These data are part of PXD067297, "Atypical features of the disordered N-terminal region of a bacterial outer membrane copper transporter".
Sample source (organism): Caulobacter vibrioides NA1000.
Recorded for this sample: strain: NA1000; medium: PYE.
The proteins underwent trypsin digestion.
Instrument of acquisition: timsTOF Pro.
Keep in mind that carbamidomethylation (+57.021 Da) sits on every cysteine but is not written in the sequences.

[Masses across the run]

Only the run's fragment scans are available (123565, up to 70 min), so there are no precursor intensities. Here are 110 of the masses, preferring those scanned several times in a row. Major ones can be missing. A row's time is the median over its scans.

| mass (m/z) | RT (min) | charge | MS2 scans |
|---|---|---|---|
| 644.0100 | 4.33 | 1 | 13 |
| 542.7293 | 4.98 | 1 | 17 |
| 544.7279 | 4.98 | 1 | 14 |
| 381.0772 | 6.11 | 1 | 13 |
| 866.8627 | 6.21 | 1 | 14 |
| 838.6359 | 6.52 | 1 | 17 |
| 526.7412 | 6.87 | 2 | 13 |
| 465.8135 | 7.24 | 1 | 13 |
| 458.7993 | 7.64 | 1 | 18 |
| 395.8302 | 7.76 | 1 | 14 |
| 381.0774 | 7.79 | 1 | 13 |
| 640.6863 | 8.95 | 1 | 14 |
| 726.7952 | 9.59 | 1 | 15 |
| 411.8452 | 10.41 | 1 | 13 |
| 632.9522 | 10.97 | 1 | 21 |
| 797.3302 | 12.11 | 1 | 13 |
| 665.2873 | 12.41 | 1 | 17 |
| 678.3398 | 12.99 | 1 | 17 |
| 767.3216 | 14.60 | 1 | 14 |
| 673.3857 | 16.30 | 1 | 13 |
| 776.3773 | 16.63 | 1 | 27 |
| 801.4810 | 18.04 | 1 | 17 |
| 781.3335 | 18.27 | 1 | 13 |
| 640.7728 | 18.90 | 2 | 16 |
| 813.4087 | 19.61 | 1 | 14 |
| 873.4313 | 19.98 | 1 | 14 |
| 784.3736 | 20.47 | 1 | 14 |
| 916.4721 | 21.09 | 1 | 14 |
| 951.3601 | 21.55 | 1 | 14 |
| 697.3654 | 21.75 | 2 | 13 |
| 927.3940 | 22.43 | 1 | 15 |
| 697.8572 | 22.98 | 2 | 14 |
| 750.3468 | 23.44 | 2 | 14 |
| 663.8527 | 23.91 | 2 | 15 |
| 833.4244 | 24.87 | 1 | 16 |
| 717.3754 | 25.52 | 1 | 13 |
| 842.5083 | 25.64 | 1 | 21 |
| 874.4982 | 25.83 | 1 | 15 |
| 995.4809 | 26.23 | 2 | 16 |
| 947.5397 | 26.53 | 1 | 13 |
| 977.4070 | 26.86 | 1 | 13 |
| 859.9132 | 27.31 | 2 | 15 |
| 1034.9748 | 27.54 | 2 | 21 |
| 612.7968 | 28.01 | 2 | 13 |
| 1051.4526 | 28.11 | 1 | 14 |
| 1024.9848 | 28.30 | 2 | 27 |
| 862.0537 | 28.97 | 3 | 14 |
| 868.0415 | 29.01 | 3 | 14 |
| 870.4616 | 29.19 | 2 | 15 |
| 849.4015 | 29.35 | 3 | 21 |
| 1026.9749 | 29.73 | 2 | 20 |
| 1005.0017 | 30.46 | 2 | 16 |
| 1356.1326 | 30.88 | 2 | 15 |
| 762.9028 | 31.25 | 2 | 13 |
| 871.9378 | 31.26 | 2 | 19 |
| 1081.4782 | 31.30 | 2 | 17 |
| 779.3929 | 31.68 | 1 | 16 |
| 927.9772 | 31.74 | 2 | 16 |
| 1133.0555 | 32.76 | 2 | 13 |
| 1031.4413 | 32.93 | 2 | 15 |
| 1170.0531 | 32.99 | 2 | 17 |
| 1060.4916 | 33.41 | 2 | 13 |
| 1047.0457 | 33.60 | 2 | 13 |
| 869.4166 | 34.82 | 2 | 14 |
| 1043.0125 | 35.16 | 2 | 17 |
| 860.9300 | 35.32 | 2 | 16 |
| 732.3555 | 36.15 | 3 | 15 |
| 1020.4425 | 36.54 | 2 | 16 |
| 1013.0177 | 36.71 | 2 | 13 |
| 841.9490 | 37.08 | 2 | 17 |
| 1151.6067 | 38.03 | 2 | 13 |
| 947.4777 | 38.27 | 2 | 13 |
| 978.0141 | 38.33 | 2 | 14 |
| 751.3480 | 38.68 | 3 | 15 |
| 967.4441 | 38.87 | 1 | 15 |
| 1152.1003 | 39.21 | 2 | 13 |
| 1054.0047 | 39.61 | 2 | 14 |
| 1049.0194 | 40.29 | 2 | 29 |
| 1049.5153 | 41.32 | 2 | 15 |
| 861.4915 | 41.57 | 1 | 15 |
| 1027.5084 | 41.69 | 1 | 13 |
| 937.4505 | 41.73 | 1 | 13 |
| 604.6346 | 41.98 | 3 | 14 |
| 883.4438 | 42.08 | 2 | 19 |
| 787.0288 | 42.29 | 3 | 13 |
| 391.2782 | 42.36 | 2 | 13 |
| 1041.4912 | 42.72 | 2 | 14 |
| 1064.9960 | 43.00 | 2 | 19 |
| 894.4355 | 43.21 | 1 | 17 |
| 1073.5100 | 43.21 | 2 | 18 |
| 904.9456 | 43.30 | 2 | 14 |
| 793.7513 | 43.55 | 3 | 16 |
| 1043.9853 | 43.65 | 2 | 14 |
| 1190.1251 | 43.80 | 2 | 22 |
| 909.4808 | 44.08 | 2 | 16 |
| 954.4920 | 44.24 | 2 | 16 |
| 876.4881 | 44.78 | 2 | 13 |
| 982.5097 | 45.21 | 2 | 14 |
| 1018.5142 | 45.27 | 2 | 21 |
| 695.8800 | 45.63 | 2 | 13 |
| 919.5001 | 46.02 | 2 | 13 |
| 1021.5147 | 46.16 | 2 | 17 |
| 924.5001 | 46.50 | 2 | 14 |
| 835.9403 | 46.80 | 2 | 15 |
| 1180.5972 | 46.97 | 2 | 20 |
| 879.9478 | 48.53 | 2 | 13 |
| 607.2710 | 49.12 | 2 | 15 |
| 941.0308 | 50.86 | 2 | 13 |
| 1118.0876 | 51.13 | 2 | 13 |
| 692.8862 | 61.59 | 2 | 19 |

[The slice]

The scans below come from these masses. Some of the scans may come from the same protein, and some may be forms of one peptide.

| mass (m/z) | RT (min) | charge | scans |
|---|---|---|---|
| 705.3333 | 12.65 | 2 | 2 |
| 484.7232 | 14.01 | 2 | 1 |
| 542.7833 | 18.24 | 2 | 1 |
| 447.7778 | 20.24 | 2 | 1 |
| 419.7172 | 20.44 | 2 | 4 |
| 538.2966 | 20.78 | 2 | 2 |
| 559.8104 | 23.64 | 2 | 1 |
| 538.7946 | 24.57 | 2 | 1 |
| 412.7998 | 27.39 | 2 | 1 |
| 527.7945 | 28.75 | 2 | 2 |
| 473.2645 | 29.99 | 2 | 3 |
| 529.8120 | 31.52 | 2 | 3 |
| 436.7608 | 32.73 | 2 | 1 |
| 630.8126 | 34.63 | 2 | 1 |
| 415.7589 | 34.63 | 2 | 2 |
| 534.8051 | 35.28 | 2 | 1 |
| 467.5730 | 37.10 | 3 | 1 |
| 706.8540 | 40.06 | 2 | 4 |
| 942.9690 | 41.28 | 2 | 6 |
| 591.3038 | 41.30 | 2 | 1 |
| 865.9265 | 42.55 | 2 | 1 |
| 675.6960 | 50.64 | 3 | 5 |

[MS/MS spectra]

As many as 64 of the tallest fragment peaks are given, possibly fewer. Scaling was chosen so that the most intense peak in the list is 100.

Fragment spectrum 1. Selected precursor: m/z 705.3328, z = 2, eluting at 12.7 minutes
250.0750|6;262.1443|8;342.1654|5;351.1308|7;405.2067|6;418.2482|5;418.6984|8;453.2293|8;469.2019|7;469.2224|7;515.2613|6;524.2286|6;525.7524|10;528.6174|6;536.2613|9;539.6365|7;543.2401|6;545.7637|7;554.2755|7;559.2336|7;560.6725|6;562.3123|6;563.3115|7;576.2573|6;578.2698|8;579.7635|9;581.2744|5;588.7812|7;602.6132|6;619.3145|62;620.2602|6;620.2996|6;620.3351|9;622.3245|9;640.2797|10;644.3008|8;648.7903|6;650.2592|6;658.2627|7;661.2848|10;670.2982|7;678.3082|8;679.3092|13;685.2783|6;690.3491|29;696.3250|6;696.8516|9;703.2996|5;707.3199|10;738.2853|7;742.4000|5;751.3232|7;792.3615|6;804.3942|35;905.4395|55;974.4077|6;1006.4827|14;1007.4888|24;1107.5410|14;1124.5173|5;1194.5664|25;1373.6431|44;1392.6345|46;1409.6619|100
Plausible peptides:
1. TNSTTTNAGSGGVSR	high, 99%
From: Flagellar L-ring protein (flgH, P22606)
Explained peaks: 418.2482 [y4], 453.2293 [y10++], 545.7637 [y12-NH3++], 554.2755 [y12++], 588.7812 [y13-H2O++], 619.3145 [y7], 690.3491 [y8], 696.3250 [precursor-H2O++], 703.2996 [b7-NH3], 804.3942 [y9], 905.4395 [y10], 974.4077 [b11-H2O], 1006.4827 [y11], 1107.5410 [y12], 1194.5664 [y13], 1409.6619 [precursor]

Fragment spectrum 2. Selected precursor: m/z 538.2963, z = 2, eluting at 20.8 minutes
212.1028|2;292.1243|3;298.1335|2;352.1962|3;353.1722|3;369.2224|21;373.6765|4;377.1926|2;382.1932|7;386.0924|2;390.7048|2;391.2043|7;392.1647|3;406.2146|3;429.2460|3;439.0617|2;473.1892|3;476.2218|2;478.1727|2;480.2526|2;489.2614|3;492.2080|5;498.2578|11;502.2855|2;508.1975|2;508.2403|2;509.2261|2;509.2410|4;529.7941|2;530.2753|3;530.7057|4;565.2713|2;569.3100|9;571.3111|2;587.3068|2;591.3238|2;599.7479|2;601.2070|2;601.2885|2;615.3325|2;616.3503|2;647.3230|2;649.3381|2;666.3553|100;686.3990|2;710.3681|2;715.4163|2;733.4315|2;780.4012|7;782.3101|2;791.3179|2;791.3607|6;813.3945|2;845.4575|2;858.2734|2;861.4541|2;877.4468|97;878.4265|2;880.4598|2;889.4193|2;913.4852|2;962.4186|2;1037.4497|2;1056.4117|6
Plausible peptides:
1. VVPNPAEPPR	high, 99%
From: Type-5 uracil-DNA glycosylase (CCNA_01618, A0A0H3C7W0)
Explained peaks: 212.1028 [internal-PN], 352.1962 [y3-NH3], 369.2224 [y3], 382.1932 [y7-NH3++], 390.7048 [y7++], 480.2526 [y4-H2O], 498.2578 [y4], 529.7941 [precursor-NH3++], 569.3100 [y5], 649.3381 [y6-NH3], 666.3553 [y6], 780.4012 [y7], 877.4468 [y8]

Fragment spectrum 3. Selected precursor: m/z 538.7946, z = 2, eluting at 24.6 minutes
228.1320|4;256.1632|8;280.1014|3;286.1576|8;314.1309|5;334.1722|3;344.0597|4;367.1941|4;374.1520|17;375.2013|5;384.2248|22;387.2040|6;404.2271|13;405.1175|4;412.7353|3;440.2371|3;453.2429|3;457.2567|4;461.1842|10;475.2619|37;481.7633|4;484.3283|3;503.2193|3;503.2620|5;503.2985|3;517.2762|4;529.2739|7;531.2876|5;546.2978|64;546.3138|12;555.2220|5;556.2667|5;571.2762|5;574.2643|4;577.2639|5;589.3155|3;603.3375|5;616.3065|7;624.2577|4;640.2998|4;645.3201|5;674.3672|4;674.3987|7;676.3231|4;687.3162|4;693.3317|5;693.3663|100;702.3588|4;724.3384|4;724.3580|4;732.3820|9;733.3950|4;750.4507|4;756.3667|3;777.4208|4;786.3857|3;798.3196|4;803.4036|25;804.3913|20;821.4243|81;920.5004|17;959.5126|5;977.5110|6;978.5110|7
Plausible peptides:
1. VGVQFAATQR	high, 99%
From: Diguanylate receptor protein dgrA (dgrA, A0A0H3C8I1)
Explained peaks: 228.1320 [internal-VQ], 256.1632 [b3], 367.1941 [b4-NH3], 375.2013 [internal-VQF], 384.2248 [b4], 387.2040 [y3-NH3], 404.2271 [y3], 457.2567 [y4-H2O], 475.2619 [y4], 503.2985 [a5], 529.2739 [y5-NH3], 531.2876 [b5], 546.2978 [y5], 693.3663 [y6], 803.4036 [y7-H2O], 804.3913 [y7-NH3], 821.4243 [y7], 920.5004 [y8], 959.5126 [y9-H2O], 977.5110 [y9]

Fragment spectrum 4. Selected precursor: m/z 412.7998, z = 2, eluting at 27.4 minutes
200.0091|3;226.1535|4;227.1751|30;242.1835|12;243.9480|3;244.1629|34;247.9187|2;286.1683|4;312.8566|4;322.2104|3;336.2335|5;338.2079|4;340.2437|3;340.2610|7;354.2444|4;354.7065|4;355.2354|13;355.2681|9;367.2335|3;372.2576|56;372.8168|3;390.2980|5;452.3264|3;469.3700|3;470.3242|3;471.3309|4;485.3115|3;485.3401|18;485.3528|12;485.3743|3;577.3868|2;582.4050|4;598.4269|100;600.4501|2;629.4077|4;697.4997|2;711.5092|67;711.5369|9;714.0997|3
Plausible peptides:
1. LLLLKPK	high, 99%
From: Peptidyl-tRNA hydrolase (pth, B8GZU8)
Explained peaks: 226.1535 [y2-H2O], 227.1751 [b2], 242.1835 [internal-LK], 244.1629 [y2], 340.2610 [b3], 355.2354 [y3-NH3], 355.2681 [internal-LLK], 372.2576 [y3], 485.3401 [y4], 598.4269 [y5], 711.5092 [y6]

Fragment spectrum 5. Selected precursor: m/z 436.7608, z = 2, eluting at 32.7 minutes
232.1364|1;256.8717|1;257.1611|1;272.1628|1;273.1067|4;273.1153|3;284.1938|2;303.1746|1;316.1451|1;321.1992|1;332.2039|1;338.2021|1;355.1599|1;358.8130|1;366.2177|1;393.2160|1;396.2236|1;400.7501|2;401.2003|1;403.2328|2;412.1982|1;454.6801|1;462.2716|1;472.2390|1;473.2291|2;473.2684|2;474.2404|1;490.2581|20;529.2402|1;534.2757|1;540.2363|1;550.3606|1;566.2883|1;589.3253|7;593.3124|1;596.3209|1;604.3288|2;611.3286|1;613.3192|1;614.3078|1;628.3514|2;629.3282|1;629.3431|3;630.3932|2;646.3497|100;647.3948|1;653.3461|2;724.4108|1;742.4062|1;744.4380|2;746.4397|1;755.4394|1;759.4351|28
Plausible peptides:
1. LLGVSLDR	high, 99%
From: Tetratricopeptide repeat family protein (CCNA_01479, A0A0H3C7F9)
Explained peaks: 273.1153 [y2-NH3], 284.1938 [b3], 403.2328 [y3], 473.2291 [y4-NH3], 490.2581 [y4], 589.3253 [y5], 628.3514 [y6-H2O], 629.3282 [y6-NH3], 646.3497 [y6], 742.4062 [y7-NH3], 759.4351 [y7]

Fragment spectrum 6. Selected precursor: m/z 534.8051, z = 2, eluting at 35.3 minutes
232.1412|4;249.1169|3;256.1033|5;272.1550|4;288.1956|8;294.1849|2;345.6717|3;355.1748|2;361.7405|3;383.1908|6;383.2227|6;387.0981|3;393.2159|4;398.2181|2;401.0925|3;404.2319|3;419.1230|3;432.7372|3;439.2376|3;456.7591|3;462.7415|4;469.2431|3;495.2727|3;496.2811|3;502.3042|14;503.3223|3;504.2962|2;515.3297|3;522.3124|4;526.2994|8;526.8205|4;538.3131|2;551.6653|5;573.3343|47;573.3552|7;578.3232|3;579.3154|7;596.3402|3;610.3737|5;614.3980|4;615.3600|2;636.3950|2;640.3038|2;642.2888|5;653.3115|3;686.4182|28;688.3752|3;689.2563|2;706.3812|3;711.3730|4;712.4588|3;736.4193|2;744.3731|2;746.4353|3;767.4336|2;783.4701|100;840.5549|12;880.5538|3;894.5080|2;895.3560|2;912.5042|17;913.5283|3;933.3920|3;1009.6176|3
Plausible peptides:
1. GVEPLAVDLR	high, 99%
From: Tetratricopeptide repeat family protein (CCNA_01479, A0A0H3C7F9)
Explained peaks: 383.1908 [b4], 456.7591 [y8++], 496.2811 [b5], 502.3042 [y4], 526.2994 [precursor-NH3++], 573.3343 [y5], 686.4182 [y6], 783.4701 [y7], 912.5042 [y8]

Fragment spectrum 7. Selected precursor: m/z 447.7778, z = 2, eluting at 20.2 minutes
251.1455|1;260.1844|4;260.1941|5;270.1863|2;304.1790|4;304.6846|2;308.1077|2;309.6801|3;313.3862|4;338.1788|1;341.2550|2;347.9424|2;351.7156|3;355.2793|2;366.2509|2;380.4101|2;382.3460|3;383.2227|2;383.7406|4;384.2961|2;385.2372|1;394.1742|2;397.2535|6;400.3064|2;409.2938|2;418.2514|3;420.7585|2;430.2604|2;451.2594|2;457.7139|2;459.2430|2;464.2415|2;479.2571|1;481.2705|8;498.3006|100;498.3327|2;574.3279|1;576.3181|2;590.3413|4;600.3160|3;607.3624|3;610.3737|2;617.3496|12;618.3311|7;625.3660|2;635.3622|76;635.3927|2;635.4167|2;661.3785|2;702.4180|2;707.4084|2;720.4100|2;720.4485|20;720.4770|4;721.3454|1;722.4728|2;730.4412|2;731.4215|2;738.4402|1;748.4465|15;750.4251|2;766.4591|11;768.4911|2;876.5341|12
Plausible peptides:
1. RLLDHIK	medium, 80%
2. RLLDHLK	very low, 20%
From: ATP-dependent transporter SufC (sufC, A0A0H3C8K7)
Explained peaks (top candidate): 260.1941 [y2], 270.1863 [b2], 304.1790 [y5-H2O++], 355.2793 [a3], 366.2509 [b3-NH3], 397.2535 [y3], 479.2571 [internal-LLDH], 481.2705 [b4-NH3], 498.3006 [b4], 607.3624 [y5-H2O], 617.3496 [b5-H2O], 618.3311 [b5-NH3], 625.3660 [y5], 635.3622 [b5], 720.4485 [y6-H2O], 730.4412 [b6-H2O], 731.4215 [b6-NH3], 738.4402 [y6], 748.4465 [b6]

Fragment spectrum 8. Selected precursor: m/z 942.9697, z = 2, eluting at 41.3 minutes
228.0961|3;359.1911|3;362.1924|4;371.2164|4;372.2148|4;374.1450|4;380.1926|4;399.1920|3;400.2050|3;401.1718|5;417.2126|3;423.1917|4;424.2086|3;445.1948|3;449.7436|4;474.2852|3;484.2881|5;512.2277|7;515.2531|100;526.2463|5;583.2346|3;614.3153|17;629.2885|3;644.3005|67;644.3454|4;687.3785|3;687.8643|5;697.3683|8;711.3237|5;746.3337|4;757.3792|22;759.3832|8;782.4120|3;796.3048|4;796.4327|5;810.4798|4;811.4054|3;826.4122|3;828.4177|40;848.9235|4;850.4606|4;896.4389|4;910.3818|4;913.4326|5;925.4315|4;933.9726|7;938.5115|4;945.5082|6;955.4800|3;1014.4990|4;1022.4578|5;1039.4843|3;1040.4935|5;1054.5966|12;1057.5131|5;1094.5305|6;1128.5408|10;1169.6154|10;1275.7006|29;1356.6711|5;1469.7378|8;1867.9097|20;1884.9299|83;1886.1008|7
Plausible peptides:
1. GSASLNGEDLLALEPNER	fairly high, 85%
2. anything else	very low, 15%
From: ATP-dependent transporter SufC (sufC, A0A0H3C8K7)
Explained peaks: 359.1911 [internal-SASL], 401.1718 [y3-NH3], 515.2531 [y4], 644.3005 [y5], 757.3792 [y6], 811.4054 [y7-NH3], 826.4122 [y15-H2O++], 828.4177 [y7], 933.9726 [precursor-H2O++], 1040.4935 [b11-NH3], 1054.5966 [y9], 1057.5131 [b11], 1128.5408 [b12], 1169.6154 [y10], 1469.7378 [y13], 1884.9299 [precursor]

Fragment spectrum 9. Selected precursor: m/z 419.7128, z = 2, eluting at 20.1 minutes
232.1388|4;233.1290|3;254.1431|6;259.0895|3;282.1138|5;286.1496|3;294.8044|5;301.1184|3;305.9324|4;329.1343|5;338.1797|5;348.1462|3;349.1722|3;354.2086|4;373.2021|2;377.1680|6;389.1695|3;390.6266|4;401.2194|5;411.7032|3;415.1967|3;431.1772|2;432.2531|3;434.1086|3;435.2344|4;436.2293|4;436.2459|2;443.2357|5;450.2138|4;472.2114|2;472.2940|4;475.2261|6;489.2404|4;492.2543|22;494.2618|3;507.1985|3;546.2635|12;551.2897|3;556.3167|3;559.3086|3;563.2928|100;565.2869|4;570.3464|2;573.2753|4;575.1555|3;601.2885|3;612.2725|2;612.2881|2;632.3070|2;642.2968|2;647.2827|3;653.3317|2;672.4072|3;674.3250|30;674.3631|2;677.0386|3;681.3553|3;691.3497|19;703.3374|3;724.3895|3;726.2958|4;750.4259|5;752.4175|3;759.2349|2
Plausible peptides:
1. FQAGPYR	high, 99%
From: Type-5 uracil-DNA glycosylase (CCNA_01618, A0A0H3C7W0)
Explained peaks: 338.1797 [y2], 435.2344 [y3], 475.2261 [y4-NH3], 492.2543 [y4], 546.2635 [y5-NH3], 563.2928 [y5], 647.2827 [b6-NH3], 674.3250 [y6-NH3], 691.3497 [y6]

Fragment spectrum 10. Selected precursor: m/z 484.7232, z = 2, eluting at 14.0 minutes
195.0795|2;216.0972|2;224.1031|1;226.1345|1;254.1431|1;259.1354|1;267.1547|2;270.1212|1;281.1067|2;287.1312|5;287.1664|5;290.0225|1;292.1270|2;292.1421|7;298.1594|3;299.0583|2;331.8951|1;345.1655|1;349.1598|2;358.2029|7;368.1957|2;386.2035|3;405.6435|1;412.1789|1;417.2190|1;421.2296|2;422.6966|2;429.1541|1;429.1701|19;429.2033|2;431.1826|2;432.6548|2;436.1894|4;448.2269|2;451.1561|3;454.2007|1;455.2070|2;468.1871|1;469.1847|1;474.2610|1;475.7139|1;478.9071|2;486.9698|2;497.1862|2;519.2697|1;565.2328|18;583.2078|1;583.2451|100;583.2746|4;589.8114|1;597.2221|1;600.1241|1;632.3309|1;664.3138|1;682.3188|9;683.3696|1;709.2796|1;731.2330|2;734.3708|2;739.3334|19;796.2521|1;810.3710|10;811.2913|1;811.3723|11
Plausible peptides:
1. ASAGVPGHGSE	high, 99%
From: Type-5 uracil-DNA glycosylase (CCNA_01618, A0A0H3C7W0)
Explained peaks: 216.0972 [internal-SAG], 287.1312 [b4], 292.1270 [y6++], 292.1421 [internal-PGH], 349.1598 [internal-PGHG], 368.1957 [b5-H2O], 386.2035 [b5], 429.1701 [y4], 436.1894 [internal-PGHGS], 468.1871 [y5-H2O], 475.7139 [precursor-H2O++], 565.2328 [y6-H2O], 583.2451 [y6], 664.3138 [y7-H2O], 682.3188 [y7], 739.3334 [y8], 810.3710 [y9]

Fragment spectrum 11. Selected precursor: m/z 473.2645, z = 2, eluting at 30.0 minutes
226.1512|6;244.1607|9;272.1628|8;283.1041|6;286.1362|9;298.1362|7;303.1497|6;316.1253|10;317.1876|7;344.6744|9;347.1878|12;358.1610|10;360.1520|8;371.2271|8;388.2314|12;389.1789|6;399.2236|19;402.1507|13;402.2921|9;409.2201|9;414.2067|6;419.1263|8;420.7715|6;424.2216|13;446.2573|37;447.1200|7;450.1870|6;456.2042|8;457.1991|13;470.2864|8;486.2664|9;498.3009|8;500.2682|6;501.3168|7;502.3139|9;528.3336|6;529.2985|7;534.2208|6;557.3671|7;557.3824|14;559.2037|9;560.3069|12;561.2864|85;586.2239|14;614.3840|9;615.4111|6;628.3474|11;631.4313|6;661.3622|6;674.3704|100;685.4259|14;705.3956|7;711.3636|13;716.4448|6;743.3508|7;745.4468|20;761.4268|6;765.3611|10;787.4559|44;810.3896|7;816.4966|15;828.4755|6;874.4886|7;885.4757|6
Plausible peptides:
1. ASLLDVAEK	high, 99%
From: Diguanylate receptor protein dgrA (dgrA, A0A0H3C8I1)
Explained peaks: 244.1607 [a3], 272.1628 [b3], 347.1878 [y3], 399.2236 [internal-LDVA], 446.2573 [y4], 500.2682 [b5], 561.2864 [y5], 674.3704 [y6], 787.4559 [y7], 874.4886 [y8]

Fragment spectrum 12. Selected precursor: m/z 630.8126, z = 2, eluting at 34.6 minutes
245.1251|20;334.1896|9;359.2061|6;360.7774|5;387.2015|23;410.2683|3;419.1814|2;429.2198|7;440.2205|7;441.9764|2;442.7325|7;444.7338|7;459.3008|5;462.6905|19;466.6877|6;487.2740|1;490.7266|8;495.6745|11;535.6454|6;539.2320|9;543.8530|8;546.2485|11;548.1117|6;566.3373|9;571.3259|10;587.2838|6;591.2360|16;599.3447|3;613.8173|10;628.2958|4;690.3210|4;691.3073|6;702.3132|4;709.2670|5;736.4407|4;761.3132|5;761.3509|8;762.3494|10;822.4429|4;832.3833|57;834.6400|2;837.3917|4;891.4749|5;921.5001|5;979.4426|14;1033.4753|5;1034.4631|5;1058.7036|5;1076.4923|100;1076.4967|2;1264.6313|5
Plausible peptides:
1. ALPFAAVGDDER	high, 99%
From: Peptidyl-tRNA hydrolase (pth, B8GZU8)
Explained peaks: 387.2015 [internal-PFAA], 419.1814 [y3], 571.3259 [b6], 591.2360 [y5], 761.3509 [y7], 832.3833 [y8], 979.4426 [y9], 1076.4967 [y10]

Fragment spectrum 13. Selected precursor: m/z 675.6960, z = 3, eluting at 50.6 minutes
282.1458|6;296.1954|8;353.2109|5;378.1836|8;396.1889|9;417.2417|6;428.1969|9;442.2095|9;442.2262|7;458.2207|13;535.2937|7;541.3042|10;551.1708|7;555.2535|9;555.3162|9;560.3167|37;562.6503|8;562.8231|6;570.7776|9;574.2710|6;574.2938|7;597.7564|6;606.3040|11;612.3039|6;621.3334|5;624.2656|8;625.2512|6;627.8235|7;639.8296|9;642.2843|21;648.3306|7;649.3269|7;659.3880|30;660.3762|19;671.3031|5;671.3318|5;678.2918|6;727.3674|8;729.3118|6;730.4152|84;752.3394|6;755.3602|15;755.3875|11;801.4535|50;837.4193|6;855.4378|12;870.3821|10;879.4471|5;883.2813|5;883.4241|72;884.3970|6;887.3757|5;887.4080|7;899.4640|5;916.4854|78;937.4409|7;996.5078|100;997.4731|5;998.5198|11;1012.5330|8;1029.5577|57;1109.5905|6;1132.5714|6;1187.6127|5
Plausible peptides:
1. ARPDDSLQLIDAAVTNAVR	high, 99%
From: Type-5 uracil-DNA glycosylase (CCNA_01618, A0A0H3C7W0)
Explained peaks: 378.1836 [b7++], 442.2095 [b8++], 555.2535 [b5], 560.3167 [y5], 562.8231 [y11-H2O++], 624.2656 [b6-H2O], 625.2512 [b6-NH3], 639.8296 [b12-NH3++], 642.2843 [b6], 648.3306 [b12++], 659.3880 [y6], 727.3674 [a7], 730.4152 [y7], 755.3602 [b7], 801.4535 [y8], 883.4241 [b8], 899.4640 [y17++], 916.4854 [y9], 996.5078 [b9], 1012.5330 [y10-NH3], 1029.5577 [y10], 1109.5905 [b10]

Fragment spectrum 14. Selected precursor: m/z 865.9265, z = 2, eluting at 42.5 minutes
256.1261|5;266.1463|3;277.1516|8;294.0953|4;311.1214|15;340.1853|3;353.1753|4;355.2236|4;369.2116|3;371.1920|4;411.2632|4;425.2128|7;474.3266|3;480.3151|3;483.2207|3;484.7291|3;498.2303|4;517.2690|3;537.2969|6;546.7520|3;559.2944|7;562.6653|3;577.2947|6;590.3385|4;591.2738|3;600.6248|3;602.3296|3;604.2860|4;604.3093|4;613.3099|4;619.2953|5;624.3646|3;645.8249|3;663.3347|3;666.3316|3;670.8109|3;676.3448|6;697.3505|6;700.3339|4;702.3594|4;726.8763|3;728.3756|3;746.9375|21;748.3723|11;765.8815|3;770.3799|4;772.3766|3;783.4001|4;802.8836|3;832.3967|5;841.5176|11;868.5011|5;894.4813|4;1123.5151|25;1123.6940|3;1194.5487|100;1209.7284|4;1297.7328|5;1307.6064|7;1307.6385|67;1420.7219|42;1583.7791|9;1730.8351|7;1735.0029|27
Plausible peptides:
1. TGRPFTGDYAGALLYE	high, 99%
From: Type-5 uracil-DNA glycosylase (CCNA_01618, A0A0H3C7W0)
Explained peaks: 277.1516 [internal-LY], 311.1214 [y2], 498.2303 [b9++], 537.2969 [y4], 559.2944 [b5], 700.3339 [b7-NH3], 702.3594 [b14-NH3++], 783.4001 [b15-H2O++], 832.3967 [b8], 1123.5151 [b11], 1194.5487 [b12], 1307.6385 [b13], 1420.7219 [b14], 1583.7791 [b15], 1730.8351 [precursor]

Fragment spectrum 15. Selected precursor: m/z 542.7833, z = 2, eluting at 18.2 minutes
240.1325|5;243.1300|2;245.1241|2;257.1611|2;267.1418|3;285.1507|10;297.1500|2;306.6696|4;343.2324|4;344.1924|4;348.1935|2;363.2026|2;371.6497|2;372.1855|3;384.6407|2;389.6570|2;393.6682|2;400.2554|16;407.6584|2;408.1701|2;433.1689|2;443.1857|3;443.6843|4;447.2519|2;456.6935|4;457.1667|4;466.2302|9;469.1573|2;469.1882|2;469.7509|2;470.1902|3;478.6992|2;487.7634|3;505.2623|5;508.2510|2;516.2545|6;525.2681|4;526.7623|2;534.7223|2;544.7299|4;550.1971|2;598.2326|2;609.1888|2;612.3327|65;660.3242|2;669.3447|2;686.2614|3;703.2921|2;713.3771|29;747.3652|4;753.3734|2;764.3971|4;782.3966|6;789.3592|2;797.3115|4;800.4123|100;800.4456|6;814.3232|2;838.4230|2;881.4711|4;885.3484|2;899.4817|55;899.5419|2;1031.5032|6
Plausible peptides:
1. GQVSTPDGPVK	high, 99%
From: Peptidyl-tRNA hydrolase (pth, B8GZU8)
Explained peaks: 257.1611 [a3], 267.1418 [b3-H2O], 285.1507 [b3], 306.6696 [y6++], 343.2324 [y3], 344.1924 [a4], 372.1855 [b4], 400.2554 [y4], 466.2302 [internal-PDGPV], 505.2623 [y10-H2O++], 612.3327 [y6], 713.3771 [y7], 782.3966 [y8-H2O], 800.4123 [y8], 881.4711 [y9-H2O], 899.4817 [y9]

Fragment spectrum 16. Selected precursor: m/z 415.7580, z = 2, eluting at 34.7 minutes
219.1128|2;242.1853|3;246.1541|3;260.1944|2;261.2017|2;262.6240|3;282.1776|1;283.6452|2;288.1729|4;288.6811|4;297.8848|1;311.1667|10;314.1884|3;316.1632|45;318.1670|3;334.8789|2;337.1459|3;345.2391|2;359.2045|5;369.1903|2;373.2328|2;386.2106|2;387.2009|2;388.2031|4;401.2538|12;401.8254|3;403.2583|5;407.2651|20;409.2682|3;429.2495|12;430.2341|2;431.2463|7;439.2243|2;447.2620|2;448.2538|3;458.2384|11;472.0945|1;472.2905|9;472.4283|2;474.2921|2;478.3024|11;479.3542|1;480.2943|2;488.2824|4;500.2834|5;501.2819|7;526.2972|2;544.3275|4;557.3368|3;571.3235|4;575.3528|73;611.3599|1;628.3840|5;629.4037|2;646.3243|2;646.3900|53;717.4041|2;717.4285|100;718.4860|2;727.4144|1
Plausible peptides:
1. IAAPAFLK	high, 99%
From: ATP-dependent transporter SufC (sufC, A0A0H3C8K7)
Explained peaks: 219.1128 [internal-AF], 242.1853 [y2-H2O], 260.1944 [y2], 316.1632 [internal-PAF], 387.2009 [internal-APAF], 407.2651 [y3], 429.2495 [internal-PAFL], 478.3024 [y4], 571.3235 [b6], 575.3528 [y5], 646.3900 [y6], 717.4285 [y7]

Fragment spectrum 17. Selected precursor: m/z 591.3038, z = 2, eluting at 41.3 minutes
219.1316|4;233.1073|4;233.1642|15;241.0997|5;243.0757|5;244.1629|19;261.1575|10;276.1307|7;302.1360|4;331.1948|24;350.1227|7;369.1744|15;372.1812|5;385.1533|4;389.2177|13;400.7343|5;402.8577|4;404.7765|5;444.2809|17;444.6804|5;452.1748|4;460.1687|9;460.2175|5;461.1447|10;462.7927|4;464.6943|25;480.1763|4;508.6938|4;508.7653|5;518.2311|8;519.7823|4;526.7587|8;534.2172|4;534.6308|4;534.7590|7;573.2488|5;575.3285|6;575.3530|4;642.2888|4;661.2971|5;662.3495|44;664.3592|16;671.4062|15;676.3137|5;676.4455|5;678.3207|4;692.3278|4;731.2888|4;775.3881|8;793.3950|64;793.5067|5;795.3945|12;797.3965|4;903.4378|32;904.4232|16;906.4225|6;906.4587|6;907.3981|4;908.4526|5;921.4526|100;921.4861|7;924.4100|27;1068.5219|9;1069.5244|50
Plausible peptides:
1. IFQMSMLSPK	high, 99%
From: ATP-dependent transporter SufC (sufC, A0A0H3C8K7)
Explained peaks: 233.1642 [a2], 244.1629 [y2], 261.1575 [b2], 331.1948 [y3], 350.1227 [internal-MSM], 389.2177 [b3], 444.2809 [y4], 534.7590 [y9++], 575.3285 [y5], 662.3495 [y6], 775.3881 [y7-H2O], 793.3950 [y7], 903.4378 [y8-H2O], 904.4232 [y8-NH3], 921.4526 [y8], 1068.5219 [y9]

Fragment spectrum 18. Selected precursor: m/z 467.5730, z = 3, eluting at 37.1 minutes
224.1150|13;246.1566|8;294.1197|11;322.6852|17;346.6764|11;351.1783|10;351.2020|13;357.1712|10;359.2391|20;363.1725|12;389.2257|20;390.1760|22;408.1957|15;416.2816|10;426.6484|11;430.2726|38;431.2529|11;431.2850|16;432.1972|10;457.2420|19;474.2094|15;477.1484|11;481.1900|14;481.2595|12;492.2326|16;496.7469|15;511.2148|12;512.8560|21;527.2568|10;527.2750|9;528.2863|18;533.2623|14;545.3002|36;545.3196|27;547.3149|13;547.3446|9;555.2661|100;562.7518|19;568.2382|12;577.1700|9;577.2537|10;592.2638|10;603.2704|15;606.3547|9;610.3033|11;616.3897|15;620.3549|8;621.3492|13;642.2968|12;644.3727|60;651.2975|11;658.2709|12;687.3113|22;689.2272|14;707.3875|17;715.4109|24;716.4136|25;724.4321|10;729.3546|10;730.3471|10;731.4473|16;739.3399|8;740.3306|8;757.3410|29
Plausible peptides:
1. HNVGFMAVDALAR	high, 99%
From: Peptidyl-tRNA hydrolase (pth, B8GZU8)
Explained peaks: 224.1150 [a2], 246.1566 [y2], 322.6852 [y6++], 351.1783 [b3], 359.2391 [y3], 408.1957 [b4], 430.2726 [y4], 527.2750 [a5], 528.2863 [y5-NH3], 545.3002 [y5], 555.2661 [b5], 644.3727 [y6], 715.4109 [y7], 739.3399 [b7-H2O], 740.3306 [b7-NH3], 757.3410 [b7]

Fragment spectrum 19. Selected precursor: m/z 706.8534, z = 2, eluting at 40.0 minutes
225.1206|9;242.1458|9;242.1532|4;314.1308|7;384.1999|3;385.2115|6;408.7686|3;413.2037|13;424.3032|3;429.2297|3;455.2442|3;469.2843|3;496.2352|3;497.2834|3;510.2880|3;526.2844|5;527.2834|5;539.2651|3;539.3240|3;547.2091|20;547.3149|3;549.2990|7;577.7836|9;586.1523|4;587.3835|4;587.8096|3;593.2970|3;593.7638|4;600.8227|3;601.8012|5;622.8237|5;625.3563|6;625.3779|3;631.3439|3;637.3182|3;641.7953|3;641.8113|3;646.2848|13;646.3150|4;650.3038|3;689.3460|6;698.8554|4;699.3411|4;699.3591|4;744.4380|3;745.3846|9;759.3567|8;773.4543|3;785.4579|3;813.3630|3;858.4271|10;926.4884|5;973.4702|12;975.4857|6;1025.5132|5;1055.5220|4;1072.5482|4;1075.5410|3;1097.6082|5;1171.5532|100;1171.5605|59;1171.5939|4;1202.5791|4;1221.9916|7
Plausible peptides:
1. LQPTDVIVFHDE	high, 99%
From: Peptidyl-tRNA hydrolase (pth, B8GZU8)
Explained peaks: 225.1206 [b2-NH3], 242.1532 [b2], 314.1308 [internal-PTD], 384.1999 [internal-VFH], 413.2037 [internal-PTDV], 429.2297 [internal-TDVI], 497.2834 [internal-IVFH], 526.2844 [internal-PTDVI], 547.2091 [y4], 625.3563 [internal-PTDVIV], 637.3182 [b6-NH3], 641.7953 [y11-NH3++], 646.2848 [y5], 650.3038 [y11++], 759.3567 [y6], 858.4271 [y7], 973.4702 [y8], 1171.5605 [y10]

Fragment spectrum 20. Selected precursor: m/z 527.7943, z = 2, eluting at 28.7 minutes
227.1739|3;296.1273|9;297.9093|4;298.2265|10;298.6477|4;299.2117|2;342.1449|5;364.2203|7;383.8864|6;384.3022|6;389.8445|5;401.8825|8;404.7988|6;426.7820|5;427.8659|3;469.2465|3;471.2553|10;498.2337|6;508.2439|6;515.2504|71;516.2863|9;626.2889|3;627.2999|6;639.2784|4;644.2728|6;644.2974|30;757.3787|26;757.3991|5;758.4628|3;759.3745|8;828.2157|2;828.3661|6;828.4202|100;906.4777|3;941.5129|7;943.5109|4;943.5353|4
Against scan 8, the neutral mass is about 830.35 Da lighter. Shared peaks include scan 8's y4, y5, y6 and y7.
Plausible peptides:
1. LLALEPNER	high, 99%
From: ATP-dependent transporter SufC (sufC, A0A0H3C8K7)
Explained peaks: 227.1739 [b2], 471.2553 [y8++], 498.2337 [y4-NH3], 515.2504 [y4], 626.2889 [y5-H2O], 644.2974 [y5], 757.3787 [y6], 828.4202 [y7], 941.5129 [y8]

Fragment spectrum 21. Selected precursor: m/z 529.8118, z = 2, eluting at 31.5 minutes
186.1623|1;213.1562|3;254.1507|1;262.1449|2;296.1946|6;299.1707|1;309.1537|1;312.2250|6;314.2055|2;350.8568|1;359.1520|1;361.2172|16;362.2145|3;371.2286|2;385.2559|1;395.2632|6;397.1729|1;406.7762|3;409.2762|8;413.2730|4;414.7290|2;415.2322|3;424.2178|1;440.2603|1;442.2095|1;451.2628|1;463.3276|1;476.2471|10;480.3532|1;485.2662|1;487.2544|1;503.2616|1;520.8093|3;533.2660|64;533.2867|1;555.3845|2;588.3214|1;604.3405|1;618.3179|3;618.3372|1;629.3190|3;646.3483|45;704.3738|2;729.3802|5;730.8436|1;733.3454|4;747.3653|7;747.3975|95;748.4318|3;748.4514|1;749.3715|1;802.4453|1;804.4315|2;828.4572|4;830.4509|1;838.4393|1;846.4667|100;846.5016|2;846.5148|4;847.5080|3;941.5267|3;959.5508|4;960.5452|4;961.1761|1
Plausible peptides:
1. VIVTLGDVSR	high, 99%
From: Type-5 uracil-DNA glycosylase (CCNA_01618, A0A0H3C7W0)
Explained peaks: 213.1562 [b2], 296.1946 [internal-IVT-H2O], 312.2250 [b3], 314.2055 [internal-IVT], 359.1520 [internal-GDVS], 361.2172 [y3], 371.2286 [internal-VTLG], 395.2632 [b4-H2O], 413.2730 [b4], 414.7290 [y8-H2O++], 476.2471 [y4], 520.8093 [precursor-H2O++], 533.2660 [y5], 629.3190 [y6-NH3], 646.3483 [y6], 729.3802 [y7-H2O], 747.3975 [y7], 828.4572 [y8-H2O], 846.4667 [y8], 941.5267 [y9-H2O], 959.5508 [y9]

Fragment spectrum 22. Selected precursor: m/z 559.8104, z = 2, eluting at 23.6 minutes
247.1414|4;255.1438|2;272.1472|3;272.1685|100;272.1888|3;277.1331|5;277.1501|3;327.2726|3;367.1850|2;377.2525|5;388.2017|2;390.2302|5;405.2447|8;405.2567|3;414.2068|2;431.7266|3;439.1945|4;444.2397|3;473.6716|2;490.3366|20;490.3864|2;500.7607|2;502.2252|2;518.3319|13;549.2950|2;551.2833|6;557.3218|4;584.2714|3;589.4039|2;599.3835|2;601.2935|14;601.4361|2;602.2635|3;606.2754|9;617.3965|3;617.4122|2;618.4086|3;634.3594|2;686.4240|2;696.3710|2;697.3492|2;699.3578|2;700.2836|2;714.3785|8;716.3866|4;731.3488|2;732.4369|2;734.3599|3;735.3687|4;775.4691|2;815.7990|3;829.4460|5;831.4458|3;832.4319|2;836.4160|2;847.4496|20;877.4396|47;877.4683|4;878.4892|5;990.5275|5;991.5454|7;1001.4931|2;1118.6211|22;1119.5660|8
Plausible peptides:
1. KIYIVDDPR	high, 99%
From: Diguanylate receptor protein dgrA (dgrA, A0A0H3C8I1)
Explained peaks: 255.1438 [y2-NH3], 272.1685 [y2], 377.2525 [a3], 405.2447 [b3], 490.3366 [a4], 502.2252 [y4], 518.3319 [b4], 584.2714 [y5-NH3], 589.4039 [a5], 599.3835 [b5-H2O], 601.2935 [y5], 617.3965 [b5], 696.3710 [y6-H2O], 697.3492 [y6-NH3], 714.3785 [y6], 732.4369 [b6], 829.4460 [b7-H2O], 847.4496 [b7], 877.4396 [y7], 990.5275 [y8], 1118.6211 [precursor]

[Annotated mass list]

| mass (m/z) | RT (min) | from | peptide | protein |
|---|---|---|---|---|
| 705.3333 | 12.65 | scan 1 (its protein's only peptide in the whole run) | TNSTTTNAGSGGVSR | flgH (rests on one peptide) |
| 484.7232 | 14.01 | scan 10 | ASAGVPGHGSE | Type-5 uracil-DNA glycosylase (A0A0H3C7W0) |
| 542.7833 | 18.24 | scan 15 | GQVSTPDGPVK | pth |
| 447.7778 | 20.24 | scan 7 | RLLDHIK (I or L uncertain) | sufC |
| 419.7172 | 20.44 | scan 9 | FQAGPYR | Type-5 uracil-DNA glycosylase (A0A0H3C7W0) |
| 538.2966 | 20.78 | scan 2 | VVPNPAEPPR | Type-5 uracil-DNA glycosylase (A0A0H3C7W0) |
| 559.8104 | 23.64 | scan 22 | KIYIVDDPR | dgrA |
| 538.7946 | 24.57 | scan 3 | VGVQFAATQR | dgrA |
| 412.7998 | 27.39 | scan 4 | LLLLKPK | pth |
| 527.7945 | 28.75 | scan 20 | LLALEPNER | sufC |
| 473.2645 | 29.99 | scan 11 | ASLLDVAEK | dgrA |
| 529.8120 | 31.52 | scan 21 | VIVTLGDVSR | Type-5 uracil-DNA glycosylase (A0A0H3C7W0) |
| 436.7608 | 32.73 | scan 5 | LLGVSLDR | Tetratricopeptide repeat family protein (A0A0H3C7F9) |
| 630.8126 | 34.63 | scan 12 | ALPFAAVGDDER | pth |
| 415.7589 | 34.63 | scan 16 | IAAPAFLK | sufC |
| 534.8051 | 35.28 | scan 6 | GVEPLAVDLR | Tetratricopeptide repeat family protein (A0A0H3C7F9) |
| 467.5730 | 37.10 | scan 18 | HNVGFMAVDALAR | pth |
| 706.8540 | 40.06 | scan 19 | LQPTDVIVFHDE | pth |
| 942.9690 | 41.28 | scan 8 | GSASLNGEDLLALEPNER | sufC |
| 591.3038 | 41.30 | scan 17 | IFQMSMLSPK | sufC |
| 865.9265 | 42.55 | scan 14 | TGRPFTGDYAGALLYE | Type-5 uracil-DNA glycosylase (A0A0H3C7W0) |
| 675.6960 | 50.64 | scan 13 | ARPDDSLQLIDAAVTNAVR | Type-5 uracil-DNA glycosylase (A0A0H3C7W0) |

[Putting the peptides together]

- Scans 2, 9, 10, 13, 14 and 21: 6 peptides of Type-5 uracil-DNA glycosylase (CCNA_01618, A0A0H3C7W0). These scans cover residues 11-20, 72-87, 101-119, 151-160 and 171-188 of its 225 residues.
- Scans 3, 11 and 22: 3 peptides of Diguanylate receptor protein dgrA (dgrA, A0A0H3C8I1). These scans cover residues 22-30, 34-42 and 81-90 of its 118 residues.
- Scans 4, 12, 15, 18 and 19: 5 peptides of Peptidyl-tRNA hydrolase (pth, B8GZU8). These scans cover residues 19-31, 49-66, 85-96 and 171-182 of its 205 residues.
- Scans 5 and 6: 2 peptides of Tetratricopeptide repeat family protein (CCNA_01479, A0A0H3C7F9). These scans cover residues 138-147 and 164-171 of its 687 residues.
- Scans 7, 8, 16, 17 and 20: 5 peptides of ATP-dependent transporter SufC (sufC, A0A0H3C8K7). These scans cover residues 58-75, 115-122, 156-165 and 206-212 of its 249 residues.